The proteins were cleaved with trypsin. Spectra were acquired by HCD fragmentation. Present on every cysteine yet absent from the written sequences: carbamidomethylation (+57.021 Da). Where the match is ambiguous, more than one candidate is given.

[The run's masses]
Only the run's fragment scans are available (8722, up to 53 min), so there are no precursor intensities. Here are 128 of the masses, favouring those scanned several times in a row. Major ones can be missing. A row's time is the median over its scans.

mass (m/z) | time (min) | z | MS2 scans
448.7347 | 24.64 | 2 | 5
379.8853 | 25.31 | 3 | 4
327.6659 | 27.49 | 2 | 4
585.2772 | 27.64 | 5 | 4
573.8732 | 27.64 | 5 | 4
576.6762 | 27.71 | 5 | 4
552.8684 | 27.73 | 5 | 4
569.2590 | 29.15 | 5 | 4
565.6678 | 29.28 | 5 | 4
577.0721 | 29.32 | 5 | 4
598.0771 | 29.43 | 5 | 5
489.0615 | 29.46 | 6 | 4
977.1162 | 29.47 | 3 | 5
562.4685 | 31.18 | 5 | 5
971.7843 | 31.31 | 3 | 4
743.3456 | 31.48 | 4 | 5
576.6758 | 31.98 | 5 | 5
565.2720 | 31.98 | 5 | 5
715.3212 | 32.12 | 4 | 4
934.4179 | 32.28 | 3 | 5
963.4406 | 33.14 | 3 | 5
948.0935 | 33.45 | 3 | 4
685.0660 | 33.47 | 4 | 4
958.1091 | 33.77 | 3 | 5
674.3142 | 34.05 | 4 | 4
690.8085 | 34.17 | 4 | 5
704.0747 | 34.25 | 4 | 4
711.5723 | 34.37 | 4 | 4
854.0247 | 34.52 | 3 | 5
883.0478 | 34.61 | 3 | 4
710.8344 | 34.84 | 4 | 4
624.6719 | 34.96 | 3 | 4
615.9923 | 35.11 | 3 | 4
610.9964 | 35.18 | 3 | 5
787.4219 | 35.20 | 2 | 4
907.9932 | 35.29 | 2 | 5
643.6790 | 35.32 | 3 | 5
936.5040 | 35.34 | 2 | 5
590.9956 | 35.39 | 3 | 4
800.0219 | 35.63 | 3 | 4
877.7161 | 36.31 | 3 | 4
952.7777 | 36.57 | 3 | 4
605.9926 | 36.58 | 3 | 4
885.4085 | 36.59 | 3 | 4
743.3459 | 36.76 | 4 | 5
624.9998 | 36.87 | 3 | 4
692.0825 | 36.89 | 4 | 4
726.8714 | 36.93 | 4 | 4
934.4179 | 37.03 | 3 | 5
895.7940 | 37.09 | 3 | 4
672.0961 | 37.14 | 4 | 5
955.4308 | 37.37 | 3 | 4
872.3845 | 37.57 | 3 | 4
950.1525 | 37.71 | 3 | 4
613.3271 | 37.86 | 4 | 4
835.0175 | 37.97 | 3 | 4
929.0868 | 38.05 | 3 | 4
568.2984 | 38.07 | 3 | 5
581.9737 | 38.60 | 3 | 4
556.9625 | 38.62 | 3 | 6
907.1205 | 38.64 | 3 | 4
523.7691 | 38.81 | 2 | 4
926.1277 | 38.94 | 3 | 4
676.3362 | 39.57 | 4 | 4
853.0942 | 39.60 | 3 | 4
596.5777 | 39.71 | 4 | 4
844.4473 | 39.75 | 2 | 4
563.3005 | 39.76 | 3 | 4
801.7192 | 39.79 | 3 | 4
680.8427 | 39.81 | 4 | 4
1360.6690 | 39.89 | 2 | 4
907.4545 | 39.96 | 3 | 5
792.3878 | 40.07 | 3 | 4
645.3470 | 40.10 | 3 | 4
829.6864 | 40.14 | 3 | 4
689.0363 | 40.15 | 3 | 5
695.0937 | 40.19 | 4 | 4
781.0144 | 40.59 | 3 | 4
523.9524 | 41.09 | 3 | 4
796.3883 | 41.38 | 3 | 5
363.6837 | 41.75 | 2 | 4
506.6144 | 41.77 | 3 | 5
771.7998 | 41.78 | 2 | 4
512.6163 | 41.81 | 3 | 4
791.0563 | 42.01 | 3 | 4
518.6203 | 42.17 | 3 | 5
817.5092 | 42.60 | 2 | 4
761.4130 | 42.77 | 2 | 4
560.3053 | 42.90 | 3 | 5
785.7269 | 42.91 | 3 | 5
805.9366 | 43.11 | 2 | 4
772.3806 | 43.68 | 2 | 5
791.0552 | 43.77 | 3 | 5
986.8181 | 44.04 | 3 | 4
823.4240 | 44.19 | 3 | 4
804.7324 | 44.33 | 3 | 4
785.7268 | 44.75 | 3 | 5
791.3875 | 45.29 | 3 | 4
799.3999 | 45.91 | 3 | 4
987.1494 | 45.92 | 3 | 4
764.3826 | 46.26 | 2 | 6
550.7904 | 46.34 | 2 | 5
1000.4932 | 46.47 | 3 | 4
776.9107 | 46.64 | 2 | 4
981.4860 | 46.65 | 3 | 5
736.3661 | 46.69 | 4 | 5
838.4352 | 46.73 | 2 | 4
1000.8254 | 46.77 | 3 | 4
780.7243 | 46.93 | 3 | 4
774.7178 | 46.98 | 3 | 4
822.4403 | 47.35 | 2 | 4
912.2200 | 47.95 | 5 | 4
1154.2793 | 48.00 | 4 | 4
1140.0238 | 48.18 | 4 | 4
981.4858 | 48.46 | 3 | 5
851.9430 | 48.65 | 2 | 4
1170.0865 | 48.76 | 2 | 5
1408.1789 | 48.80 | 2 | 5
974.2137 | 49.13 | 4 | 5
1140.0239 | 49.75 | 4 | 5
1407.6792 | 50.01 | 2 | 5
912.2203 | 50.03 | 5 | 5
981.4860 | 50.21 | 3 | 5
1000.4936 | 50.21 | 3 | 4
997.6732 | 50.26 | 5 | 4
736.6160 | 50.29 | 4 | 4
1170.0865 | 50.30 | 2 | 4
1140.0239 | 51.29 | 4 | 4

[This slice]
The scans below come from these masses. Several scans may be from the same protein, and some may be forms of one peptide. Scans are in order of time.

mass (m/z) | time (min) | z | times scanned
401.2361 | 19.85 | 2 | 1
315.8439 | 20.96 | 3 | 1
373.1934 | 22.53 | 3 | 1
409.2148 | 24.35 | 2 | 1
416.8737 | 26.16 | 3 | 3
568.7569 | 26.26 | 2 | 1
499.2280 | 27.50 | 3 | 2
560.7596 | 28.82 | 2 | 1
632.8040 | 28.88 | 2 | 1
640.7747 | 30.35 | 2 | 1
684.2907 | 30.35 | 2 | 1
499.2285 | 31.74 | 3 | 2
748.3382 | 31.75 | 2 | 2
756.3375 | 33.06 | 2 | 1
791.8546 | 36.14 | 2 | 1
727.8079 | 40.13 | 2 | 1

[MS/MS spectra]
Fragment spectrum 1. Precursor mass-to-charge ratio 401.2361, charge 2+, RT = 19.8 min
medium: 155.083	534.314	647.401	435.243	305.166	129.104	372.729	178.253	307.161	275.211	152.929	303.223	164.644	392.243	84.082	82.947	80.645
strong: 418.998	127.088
Candidate: GPLVCKK
Confidence: 0.99
From: Chymotrypsinogen A (P00766, Bos taurus)
Fragment ions: 84.08 -> immonium K-NH3; 127.09 -> a2; 129.10 -> y1-H2O; 155.08 -> b2; 275.21 -> y2; 372.73 -> y6 2+; 435.24 -> y3; 534.31 -> y4; 647.40 -> y5

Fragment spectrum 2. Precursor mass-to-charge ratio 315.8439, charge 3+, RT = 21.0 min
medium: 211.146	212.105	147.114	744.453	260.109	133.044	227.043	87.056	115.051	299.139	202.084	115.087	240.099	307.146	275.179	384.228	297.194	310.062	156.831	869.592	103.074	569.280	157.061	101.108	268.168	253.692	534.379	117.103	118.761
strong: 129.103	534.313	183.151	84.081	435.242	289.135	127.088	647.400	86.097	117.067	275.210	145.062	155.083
Against scan 1, this peptide measures about 144.05 Da heavier. The peaks in common include scan 1's y2, y3, y4 and y5. Moved by the same mass: that scan's b2 to 299.14 (b4 here).
Candidate: SGGPLVCKK
Confidence: 0.99
From: Chymotrypsinogen A (P00766, Bos taurus)
Fragment ions: 84.08 -> immonium K-NH3; 86.10 -> immonium L/I; 101.11 -> immonium K; 117.07 -> a2; 129.10 -> y1-H2O; 133.04 -> immonium C(cam); 145.06 -> b2; 147.11 -> y1; 202.08 -> b3; 212.11 -> int. GGP; 268.17 -> int. GPL; 275.21 -> y2; 299.14 -> b4; 435.24 -> y3; 534.31 -> y4; 647.40 -> y5; 744.45 -> y6

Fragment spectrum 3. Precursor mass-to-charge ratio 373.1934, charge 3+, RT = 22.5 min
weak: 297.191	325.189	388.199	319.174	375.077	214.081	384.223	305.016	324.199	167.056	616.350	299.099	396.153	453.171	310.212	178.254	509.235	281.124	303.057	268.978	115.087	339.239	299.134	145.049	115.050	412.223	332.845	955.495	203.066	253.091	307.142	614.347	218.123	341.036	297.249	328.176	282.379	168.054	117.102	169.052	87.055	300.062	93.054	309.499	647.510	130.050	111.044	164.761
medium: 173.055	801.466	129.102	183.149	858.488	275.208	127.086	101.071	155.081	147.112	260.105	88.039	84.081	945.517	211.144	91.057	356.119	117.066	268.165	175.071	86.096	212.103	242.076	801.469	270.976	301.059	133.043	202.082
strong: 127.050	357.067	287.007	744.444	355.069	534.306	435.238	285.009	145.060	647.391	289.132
Compared with scan 2, the neutral mass is about 172.05 Da heavier. The peaks in common include scan 2's y1, y2, y3, y4, y5 and y6.
Candidate: GDSGGPLVCKK
Confidence: 0.99
From: Chymotrypsinogen A (P00766, Bos taurus)
Fragment ions: 84.08 -> immonium K-NH3; 86.10 -> immonium L/I; 88.04 -> immonium D; 129.10 -> y1-H2O; 133.04 -> immonium C(cam); 145.06 -> a2; 147.11 -> y1; 173.06 -> b2; 202.08 -> int. SGG; 212.10 -> int. GGP; 218.12 -> y3 2+; 242.08 -> b3-H2O; 268.17 -> int. GPL; 275.21 -> y2; 299.10 -> b4-H2O; 299.13 -> int. SGGP; 310.21 -> int. PLV; 324.20 -> y5 2+; 325.19 -> int. GGPL; 356.12 -> b5-H2O; 388.20 -> int. VCK; 435.24 -> y3; 453.17 -> b6-H2O; 534.31 -> y4; 647.39 -> y5; 744.44 -> y6; 801.47 -> y7; 858.49 -> y8; 945.52 -> y9

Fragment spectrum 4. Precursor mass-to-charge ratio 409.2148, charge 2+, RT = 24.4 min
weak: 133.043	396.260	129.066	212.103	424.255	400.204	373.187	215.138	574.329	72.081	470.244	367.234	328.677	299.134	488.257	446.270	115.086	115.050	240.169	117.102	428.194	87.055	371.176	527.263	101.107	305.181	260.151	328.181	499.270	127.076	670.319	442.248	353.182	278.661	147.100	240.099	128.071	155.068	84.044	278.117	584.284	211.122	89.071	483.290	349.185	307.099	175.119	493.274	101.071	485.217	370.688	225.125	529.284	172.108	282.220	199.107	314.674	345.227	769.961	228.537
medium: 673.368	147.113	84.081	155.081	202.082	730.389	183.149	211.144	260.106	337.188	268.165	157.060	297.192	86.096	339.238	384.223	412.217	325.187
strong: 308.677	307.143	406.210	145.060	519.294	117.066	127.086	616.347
Compared with scan 2, the neutral mass is about 128.09 Da lighter. Shared peaks include scan 2's b2, b3, b4 and y1. Moved by the same mass: that scan's y3 to 307.14 (y2 here), y4 to 406.21 (y3 here), y5 to 519.29 (y4 here), y6 to 616.35 (y5 here).
Candidate: SGGPLVCK
Confidence: 0.99
From: Chymotrypsinogen A (P00766, Bos taurus)
Fragment ions: 72.08 -> immonium V; 84.08 -> immonium K-NH3; 86.10 -> immonium L/I; 87.06 -> int. GG-CO; 101.11 -> immonium K; 115.05 -> int. GG; 117.07 -> a2; 127.09 -> int. GP-CO; 133.04 -> immonium C(cam); 145.06 -> b2; 147.11 -> y1; 155.08 -> int. GP; 183.15 -> int. PL-CO; 202.08 -> b3; 211.14 -> int. PL; 212.10 -> int. GGP; 260.11 -> int. VC; 260.15 -> y4 2+; 268.17 -> int. GPL; 299.13 -> b4; 307.14 -> y2; 308.68 -> y5 2+; 325.19 -> int. GGPL; 328.68 -> y6-NH3 2+; 337.19 -> y6 2+; 367.23 -> int. GPLV; 373.19 -> int. LVC; 384.22 -> a5; 406.21 -> y3; 412.22 -> b5; 470.24 -> int. PLVC; 493.27 -> b6-H2O; 519.29 -> y4; 616.35 -> y5; 673.37 -> y6; 730.39 -> y7

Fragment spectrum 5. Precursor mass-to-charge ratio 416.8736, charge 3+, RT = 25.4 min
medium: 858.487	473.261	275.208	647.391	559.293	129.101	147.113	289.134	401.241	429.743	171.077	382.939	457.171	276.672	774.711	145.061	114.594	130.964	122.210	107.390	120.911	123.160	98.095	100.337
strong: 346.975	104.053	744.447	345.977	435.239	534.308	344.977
Compared with scan 3, the neutral mass is about 131.04 Da heavier. Recurring here: that scan's y1, y2, y3, y4, y5, y6 and y8.
Candidate: MGDSGGPLVCKK
Confidence: 0.99
From: Chymotrypsinogen A (P00766, Bos taurus)
Fragment ions: 104.05 -> immonium M; 129.10 -> y1-H2O; 145.06 -> int. SG; 147.11 -> y1; 275.21 -> y2; 289.13 -> int. CK; 401.24 -> y7 2+; 429.74 -> y8 2+; 435.24 -> y3; 473.26 -> y9 2+; 534.31 -> y4; 559.29 -> y11 2+; 647.39 -> y5; 744.45 -> y6; 858.49 -> y8

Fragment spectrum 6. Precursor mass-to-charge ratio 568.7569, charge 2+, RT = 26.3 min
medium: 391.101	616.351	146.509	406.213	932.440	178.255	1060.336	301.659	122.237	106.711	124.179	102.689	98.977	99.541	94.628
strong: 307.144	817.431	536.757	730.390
Relative to scan 4, the neutral mass is about 319.08 Da heavier. Recurring here: scan 4's y2, y3, y5 and y7.
Candidate: M(ox)GDSGGPLVCK
Confidence: 0.99
From: Chymotrypsinogen A (P00766, Bos taurus)
Fragment ions: 307.14 -> y2; 406.21 -> y3; 536.76 -> parent-CH4SO 2+; 616.35 -> y5; 730.39 -> y7; 817.43 -> y8; 932.44 -> y9

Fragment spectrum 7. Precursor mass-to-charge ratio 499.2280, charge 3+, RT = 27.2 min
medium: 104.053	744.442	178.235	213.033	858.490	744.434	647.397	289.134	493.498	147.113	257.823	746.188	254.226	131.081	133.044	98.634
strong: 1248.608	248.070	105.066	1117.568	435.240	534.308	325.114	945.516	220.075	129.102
Relative to scan 5, this peptide measures about 247.06 Da heavier. Shared peaks include that scan's y1, y3, y4, y5, y6 and y8.
Candidate: SCMGDSGGPLVCKK
Confidence: 0.99
From: Chymotrypsinogen A (P00766, Bos taurus)
Fragment ions: 104.05 -> immonium M; 129.10 -> y1-H2O; 133.04 -> immonium C(cam); 147.11 -> y1; 220.08 -> a2; 248.07 -> b2; 289.13 -> int. CK; 435.24 -> y3; 534.31 -> y4; 647.40 -> y5; 744.44 -> y6; 858.49 -> y8; 945.52 -> y9; 1117.57 -> y11; 1248.61 -> y12

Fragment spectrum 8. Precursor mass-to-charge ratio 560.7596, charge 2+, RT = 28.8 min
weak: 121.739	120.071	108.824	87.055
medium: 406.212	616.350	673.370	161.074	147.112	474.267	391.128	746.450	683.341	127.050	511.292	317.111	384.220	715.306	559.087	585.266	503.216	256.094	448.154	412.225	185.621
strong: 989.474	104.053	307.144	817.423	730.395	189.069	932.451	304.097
Compared with scan 6, this peptide measures about 15.99 Da lighter. Recurring here: that scan's y2, y3, y5, y7, y8 and y9.
Candidate: MGDSGGPLVCK
Confidence: 0.99
From: Chymotrypsinogen A (P00766, Bos taurus)
Fragment ions: 104.05 -> immonium M; 147.11 -> y1; 161.07 -> a2; 189.07 -> b2; 304.10 -> b3; 307.14 -> y2; 317.11 -> int. GDSG; 391.13 -> b4; 406.21 -> y3; 448.15 -> b5; 616.35 -> y5; 673.37 -> y6; 715.31 -> b8; 730.40 -> y7; 817.42 -> y8; 932.45 -> y9; 989.47 -> y10

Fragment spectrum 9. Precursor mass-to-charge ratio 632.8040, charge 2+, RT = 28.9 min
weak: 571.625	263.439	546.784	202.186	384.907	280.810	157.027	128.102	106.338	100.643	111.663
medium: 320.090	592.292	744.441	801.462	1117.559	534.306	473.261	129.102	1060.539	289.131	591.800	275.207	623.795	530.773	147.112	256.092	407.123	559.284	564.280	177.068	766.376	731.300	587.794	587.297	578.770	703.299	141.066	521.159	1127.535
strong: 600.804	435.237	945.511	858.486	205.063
Against scan 5, this peptide measures about 15.99 Da heavier. Recurring here: that scan's y1, y2, y3, y4, y6, y8, y9 2+ and y11 2+.
Candidate: M(ox)GDSGGPLVCKK
Confidence: 0.99
From: Chymotrypsinogen A (P00766, Bos taurus)
Fragment ions: 129.10 -> y1-H2O; 141.07 -> b2-CH4SO; 147.11 -> y1; 177.07 -> a2; 205.06 -> b2; 256.09 -> b3-CH4SO; 275.21 -> y2; 289.13 -> int. CK; 320.09 -> b3; 407.12 -> b4; 435.24 -> y3; 473.26 -> y9 2+; 521.16 -> b6; 530.77 -> y10 2+; 534.31 -> y4; 559.28 -> y11 2+; 600.80 -> parent-CH4SO 2+; 623.80 -> parent-H2O 2+; 731.30 -> b8; 744.44 -> y6; 801.46 -> y7; 858.49 -> y8; 945.51 -> y9; 1060.54 -> y10; 1117.56 -> y11

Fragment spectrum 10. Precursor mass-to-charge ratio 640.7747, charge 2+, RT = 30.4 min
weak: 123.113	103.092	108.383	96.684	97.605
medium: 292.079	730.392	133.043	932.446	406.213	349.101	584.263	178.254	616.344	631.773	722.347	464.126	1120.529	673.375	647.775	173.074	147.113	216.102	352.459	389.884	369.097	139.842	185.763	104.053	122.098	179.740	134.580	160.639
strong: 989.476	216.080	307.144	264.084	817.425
Compared with scan 8, the neutral mass is about 160.03 Da heavier. The peaks in common include that scan's y2, y3, y5, y6, y7, y8, y9 and y10. Moved by the same mass: scan 8's b2 to 349.10 (b3 here), b3 to 464.13 (b4 here).
Candidate: CMGDSGGPLVCK
Confidence: 0.99
From: Chymotrypsinogen A (P00766, Bos taurus)
Fragment ions: 104.05 -> immonium M; 133.04 -> a1; 147.11 -> y1; 264.08 -> a2; 292.08 -> b2; 307.14 -> y2; 349.10 -> b3; 406.21 -> y3; 464.13 -> b4; 616.34 -> y5; 631.77 -> parent-H2O 2+; 673.38 -> y6; 730.39 -> y7; 817.43 -> y8; 932.45 -> y9; 989.48 -> y10; 1120.53 -> y11

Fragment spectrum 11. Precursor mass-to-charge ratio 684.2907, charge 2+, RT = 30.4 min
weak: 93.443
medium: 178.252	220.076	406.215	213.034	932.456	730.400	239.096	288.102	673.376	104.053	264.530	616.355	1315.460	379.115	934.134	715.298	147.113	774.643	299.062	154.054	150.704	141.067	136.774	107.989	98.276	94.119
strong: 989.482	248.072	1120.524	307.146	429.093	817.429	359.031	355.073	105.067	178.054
Against scan 10, this peptide measures about 87.03 Da heavier. The peaks in common include that scan's y3, y5, y6, y7, y8, y9, y10 and y11. Shifted by that mass: that scan's b2 to 379.12 (b3 here).
Candidate: SCMGDSGGPLVCK
Confidence: 0.99
From: Chymotrypsinogen A (P00766, Bos taurus)
Fragment ions: 104.05 -> immonium M; 147.11 -> y1; 220.08 -> a2; 248.07 -> b2; 307.15 -> y2; 379.12 -> b3; 406.22 -> y3; 616.36 -> y5; 673.38 -> y6; 730.40 -> y7; 817.43 -> y8; 932.46 -> y9; 989.48 -> y10; 1120.52 -> y11

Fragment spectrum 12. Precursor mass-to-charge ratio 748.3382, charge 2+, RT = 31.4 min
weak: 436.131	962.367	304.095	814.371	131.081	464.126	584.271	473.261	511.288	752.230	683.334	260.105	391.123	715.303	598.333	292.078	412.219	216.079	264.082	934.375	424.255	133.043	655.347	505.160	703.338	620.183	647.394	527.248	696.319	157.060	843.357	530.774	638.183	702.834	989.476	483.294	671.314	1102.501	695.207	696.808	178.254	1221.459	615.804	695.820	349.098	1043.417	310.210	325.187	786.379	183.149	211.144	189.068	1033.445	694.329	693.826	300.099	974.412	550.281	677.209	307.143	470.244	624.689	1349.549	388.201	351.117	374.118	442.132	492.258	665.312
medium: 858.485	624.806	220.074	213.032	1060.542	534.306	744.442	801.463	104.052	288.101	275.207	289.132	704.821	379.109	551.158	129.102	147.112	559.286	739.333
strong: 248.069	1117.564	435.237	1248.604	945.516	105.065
Same neutral mass as scan 7, at another charge, but 4 min later. Recurring here: that scan's y3, y4, y5, y6, y8, y9, y11 and y12.
Candidate: SCMGDSGGPLVCKK
Confidence: 0.99
From: Chymotrypsinogen A (P00766, Bos taurus)
Fragment ions: 104.05 -> immonium M; 129.10 -> y1-H2O; 133.04 -> immonium C(cam); 147.11 -> y1; 183.15 -> int. PL-CO; 189.07 -> int. MG; 211.14 -> int. PL; 220.07 -> a2; 248.07 -> b2; 260.11 -> int. VC; 264.08 -> int. CM-CO; 275.21 -> y2; 289.13 -> int. CK; 292.08 -> int. CM; 304.10 -> int. MGD; 310.21 -> int. PLV; 325.19 -> int. GGPL; 349.10 -> int. CMG; 351.12 -> a3; 379.11 -> b3; 388.20 -> int. VCK; 435.24 -> y3; 436.13 -> b4; 464.13 -> int. CMGD; 470.24 -> int. PLVC; 473.26 -> y9 2+; 530.77 -> y10 2+; 534.31 -> y4; 550.28 -> y11-H2O 2+; 551.16 -> b5; 559.29 -> y11 2+; 598.33 -> int. PLVCK; 615.80 -> y12-H2O 2+; 620.18 -> b6-H2O; 624.81 -> y12 2+; 638.18 -> b6; 647.39 -> y5; 695.21 -> b7; 695.82 -> y13-H2O 2+; 696.32 -> y13-H2O 2+ isotope; 704.82 -> y13 2+; 739.33 -> parent-H2O 2+; 744.44 -> y6; 752.23 -> b8; 801.46 -> y7; 858.49 -> y8; 934.38 -> a10; 945.52 -> y9; 962.37 -> b10; 1043.42 -> b11-H2O; 1060.54 -> y10; 1117.56 -> y11; 1221.46 -> b12; 1248.60 -> y12; 1349.55 -> b13

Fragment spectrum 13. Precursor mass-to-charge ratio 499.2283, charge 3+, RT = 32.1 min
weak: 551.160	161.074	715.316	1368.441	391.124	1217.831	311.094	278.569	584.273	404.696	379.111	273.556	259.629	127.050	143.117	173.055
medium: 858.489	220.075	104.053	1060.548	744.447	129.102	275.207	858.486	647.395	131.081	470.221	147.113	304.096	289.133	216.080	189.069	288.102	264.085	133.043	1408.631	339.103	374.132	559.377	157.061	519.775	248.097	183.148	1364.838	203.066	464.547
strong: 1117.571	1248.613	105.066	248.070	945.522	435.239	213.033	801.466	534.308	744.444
The same precursor as scan 7, but 5 min later. Recurring here: scan 7's y3, y4, y5, y6, y8, y9, y11 and y12.
Candidate: SCMGDSGGPLVCKK
Confidence: 0.99
From: Chymotrypsinogen A (P00766, Bos taurus)
Fragment ions: 104.05 -> immonium M; 129.10 -> y1-H2O; 133.04 -> immonium C(cam); 147.11 -> y1; 161.07 -> int. MG-CO; 173.06 -> int. GD; 189.07 -> int. MG; 203.07 -> int. DS; 220.08 -> a2; 248.07 -> b2; 275.21 -> y2; 289.13 -> int. CK; 304.10 -> int. MGD; 379.11 -> b3; 435.24 -> y3; 470.22 -> y13 3+; 534.31 -> y4; 551.16 -> b5; 647.40 -> y5; 744.44 -> y6; 801.47 -> y7; 858.49 -> y8; 945.52 -> y9; 1060.55 -> y10; 1117.57 -> y11; 1248.61 -> y12; 1408.63 -> y13

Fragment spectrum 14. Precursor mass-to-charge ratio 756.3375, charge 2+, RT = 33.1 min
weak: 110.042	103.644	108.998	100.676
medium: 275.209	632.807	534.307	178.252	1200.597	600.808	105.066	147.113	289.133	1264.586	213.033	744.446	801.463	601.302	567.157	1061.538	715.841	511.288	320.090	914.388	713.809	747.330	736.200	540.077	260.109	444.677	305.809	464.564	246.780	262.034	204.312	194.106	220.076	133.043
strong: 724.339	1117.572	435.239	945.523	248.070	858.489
Compared with scan 13, this peptide measures about 16.00 Da heavier. Shared peaks include scan 13's y2, y3, y4, y6, y7, y8, y9 and y11. Moved by the same mass: that scan's b5 to 567.16.
Candidate: SCM(ox)GDSGGPLVCKK
Confidence: 0.99
From: Chymotrypsinogen A (P00766, Bos taurus)
Fragment ions: 133.04 -> immonium C(cam); 147.11 -> y1; 220.08 -> a2; 248.07 -> b2; 260.11 -> int. VC; 275.21 -> y2; 289.13 -> int. CK; 320.09 -> int. M(ox)GD; 435.24 -> y3; 534.31 -> y4; 567.16 -> b5; 600.81 -> y12-CH4SO 2+; 632.81 -> y12 2+; 724.34 -> parent-CH4SO 2+; 744.45 -> y6; 747.33 -> parent-H2O 2+; 801.46 -> y7; 858.49 -> y8; 945.52 -> y9; 1117.57 -> y11

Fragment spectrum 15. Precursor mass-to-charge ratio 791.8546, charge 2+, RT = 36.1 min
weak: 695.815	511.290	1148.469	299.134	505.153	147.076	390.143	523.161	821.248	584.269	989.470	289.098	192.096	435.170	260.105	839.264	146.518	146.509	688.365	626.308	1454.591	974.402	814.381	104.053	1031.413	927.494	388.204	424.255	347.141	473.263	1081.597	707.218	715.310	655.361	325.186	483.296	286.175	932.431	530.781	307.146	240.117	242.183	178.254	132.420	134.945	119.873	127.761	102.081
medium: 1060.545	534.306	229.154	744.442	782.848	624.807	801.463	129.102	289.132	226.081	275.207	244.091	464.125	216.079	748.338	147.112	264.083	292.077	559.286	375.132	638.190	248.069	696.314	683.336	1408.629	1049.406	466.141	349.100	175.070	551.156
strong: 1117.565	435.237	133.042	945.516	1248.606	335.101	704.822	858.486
Compared with scan 13, the neutral mass is about 87.03 Da heavier. Recurring here: that scan's y6, y7, y8, y9, y10, y11, y12 and y13. Shifted by that mass: that scan's b2 to 335.10 (b3 here), b3 to 466.14 (b4 here), b5 to 638.19 (b6 here).
Candidate: SSCMGDSGGPLVCKK
Confidence: 0.99
From: Chymotrypsinogen A (P00766, Bos taurus)
Fragment ions: 104.05 -> immonium M; 129.10 -> y1-H2O; 133.04 -> immonium C(cam); 147.08 -> a2; 147.11 -> y1; 175.07 -> b2; 248.07 -> int. SC; 260.11 -> int. VC; 264.08 -> int. CM-CO; 275.21 -> y2; 289.13 -> int. CK; 292.08 -> int. CM; 299.13 -> int. SGGP; 325.19 -> int. GGPL; 335.10 -> b3; 349.10 -> int. CMG; 435.24 -> y3; 464.13 -> int. CMGD; 466.14 -> b4; 473.26 -> y9 2+; 505.15 -> b5-H2O; 523.16 -> b5; 530.78 -> y10 2+; 534.31 -> y4; 559.29 -> y11 2+; 624.81 -> y12 2+; 638.19 -> b6; 695.82 -> y13-H2O 2+; 696.31 -> y13-NH3 2+; 704.82 -> y13 2+; 744.44 -> y6; 748.34 -> y14 2+; 782.85 -> parent-H2O 2+; 801.46 -> y7; 821.25 -> b9-H2O; 839.26 -> b9; 858.49 -> y8; 945.52 -> y9; 1049.41 -> b11; 1060.55 -> y10; 1117.57 -> y11; 1148.47 -> b12; 1248.61 -> y12; 1408.63 -> y13

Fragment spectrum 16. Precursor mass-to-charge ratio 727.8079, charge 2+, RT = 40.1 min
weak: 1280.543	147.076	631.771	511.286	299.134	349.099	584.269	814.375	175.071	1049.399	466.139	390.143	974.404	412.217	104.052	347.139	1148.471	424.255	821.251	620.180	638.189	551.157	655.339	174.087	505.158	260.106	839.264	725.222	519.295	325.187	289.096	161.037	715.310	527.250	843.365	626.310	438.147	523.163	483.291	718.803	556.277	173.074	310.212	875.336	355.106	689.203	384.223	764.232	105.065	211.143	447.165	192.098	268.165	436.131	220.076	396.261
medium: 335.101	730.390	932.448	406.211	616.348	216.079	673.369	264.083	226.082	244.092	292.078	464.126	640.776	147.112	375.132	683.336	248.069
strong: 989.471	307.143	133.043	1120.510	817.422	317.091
Compared with scan 11, this peptide measures about 87.03 Da heavier. Shared peaks include scan 11's y3, y5, y6, y7, y8, y9, y10 and y11. Moved by the same mass: scan 11's b2 to 335.10 (b3 here), b3 to 466.14 (b4 here).
Candidate: SSCMGDSGGPLVCK
Confidence: 0.99
From: Chymotrypsinogen A (P00766, Bos taurus)
Fragment ions: 104.05 -> immonium M; 133.04 -> immonium C(cam); 147.08 -> a2; 147.11 -> y1; 175.07 -> b2; 211.14 -> int. PL; 220.08 -> int. SC-CO; 248.07 -> int. SC; 260.11 -> int. VC; 264.08 -> int. CM-CO; 268.17 -> int. GPL; 292.08 -> int. CM; 299.13 -> int. SGGP; 307.14 -> y2; 310.21 -> int. PLV; 317.09 -> b3-H2O; 325.19 -> int. GGPL; 335.10 -> b3; 349.10 -> int. CMG; 406.21 -> y3; 436.13 -> int. SCMG; 438.15 -> a4; 464.13 -> int. CMGD; 466.14 -> b4; 519.30 -> y4; 523.16 -> b5; 616.35 -> y5; 620.18 -> b6-H2O; 631.77 -> y12-H2O 2+; 638.19 -> b6; 640.78 -> y12 2+; 673.37 -> y6; 718.80 -> parent-H2O 2+; 725.22 -> b7; 730.39 -> y7; 764.23 -> b8-H2O; 817.42 -> y8; 821.25 -> b9-H2O; 839.26 -> b9; 932.45 -> y9; 989.47 -> y10; 1049.40 -> b11; 1120.51 -> y11; 1148.47 -> b12; 1280.54 -> y12

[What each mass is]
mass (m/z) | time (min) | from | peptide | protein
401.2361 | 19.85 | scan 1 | GPLVCKK | Chymotrypsinogen A (P00766)
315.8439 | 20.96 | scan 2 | SGGPLVCKK | Chymotrypsinogen A (P00766)
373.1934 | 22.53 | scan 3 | GDSGGPLVCKK | Chymotrypsinogen A (P00766)
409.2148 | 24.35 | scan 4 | SGGPLVCK | Chymotrypsinogen A (P00766)
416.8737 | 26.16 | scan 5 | MGDSGGPLVCKK | Chymotrypsinogen A (P00766)
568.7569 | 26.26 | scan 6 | M(ox)GDSGGPLVCK | Chymotrypsinogen A (P00766)
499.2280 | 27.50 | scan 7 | SCMGDSGGPLVCKK | Chymotrypsinogen A (P00766)
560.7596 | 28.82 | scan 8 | MGDSGGPLVCK | Chymotrypsinogen A (P00766)
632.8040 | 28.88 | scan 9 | M(ox)GDSGGPLVCKK | Chymotrypsinogen A (P00766)
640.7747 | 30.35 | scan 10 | CMGDSGGPLVCK | Chymotrypsinogen A (P00766)
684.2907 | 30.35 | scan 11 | SCMGDSGGPLVCK | Chymotrypsinogen A (P00766)
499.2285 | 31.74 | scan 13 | SCMGDSGGPLVCKK | Chymotrypsinogen A (P00766)
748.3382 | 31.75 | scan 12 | SCMGDSGGPLVCKK | Chymotrypsinogen A (P00766)
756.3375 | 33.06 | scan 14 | SCM(ox)GDSGGPLVCKK | Chymotrypsinogen A (P00766)
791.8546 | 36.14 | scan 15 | SSCMGDSGGPLVCKK | Chymotrypsinogen A (P00766)
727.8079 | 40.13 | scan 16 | SSCMGDSGGPLVCK | Chymotrypsinogen A (P00766)

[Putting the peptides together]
- Scans 1, 2, 3, 4, 5, 6, 7, 8, 9, 10, 11, 12, 13, 14, 15 and 16: 11 peptides of Chymotrypsinogen A (P00766, Bos taurus). These scans cover residues 189-203 of its 245 residues.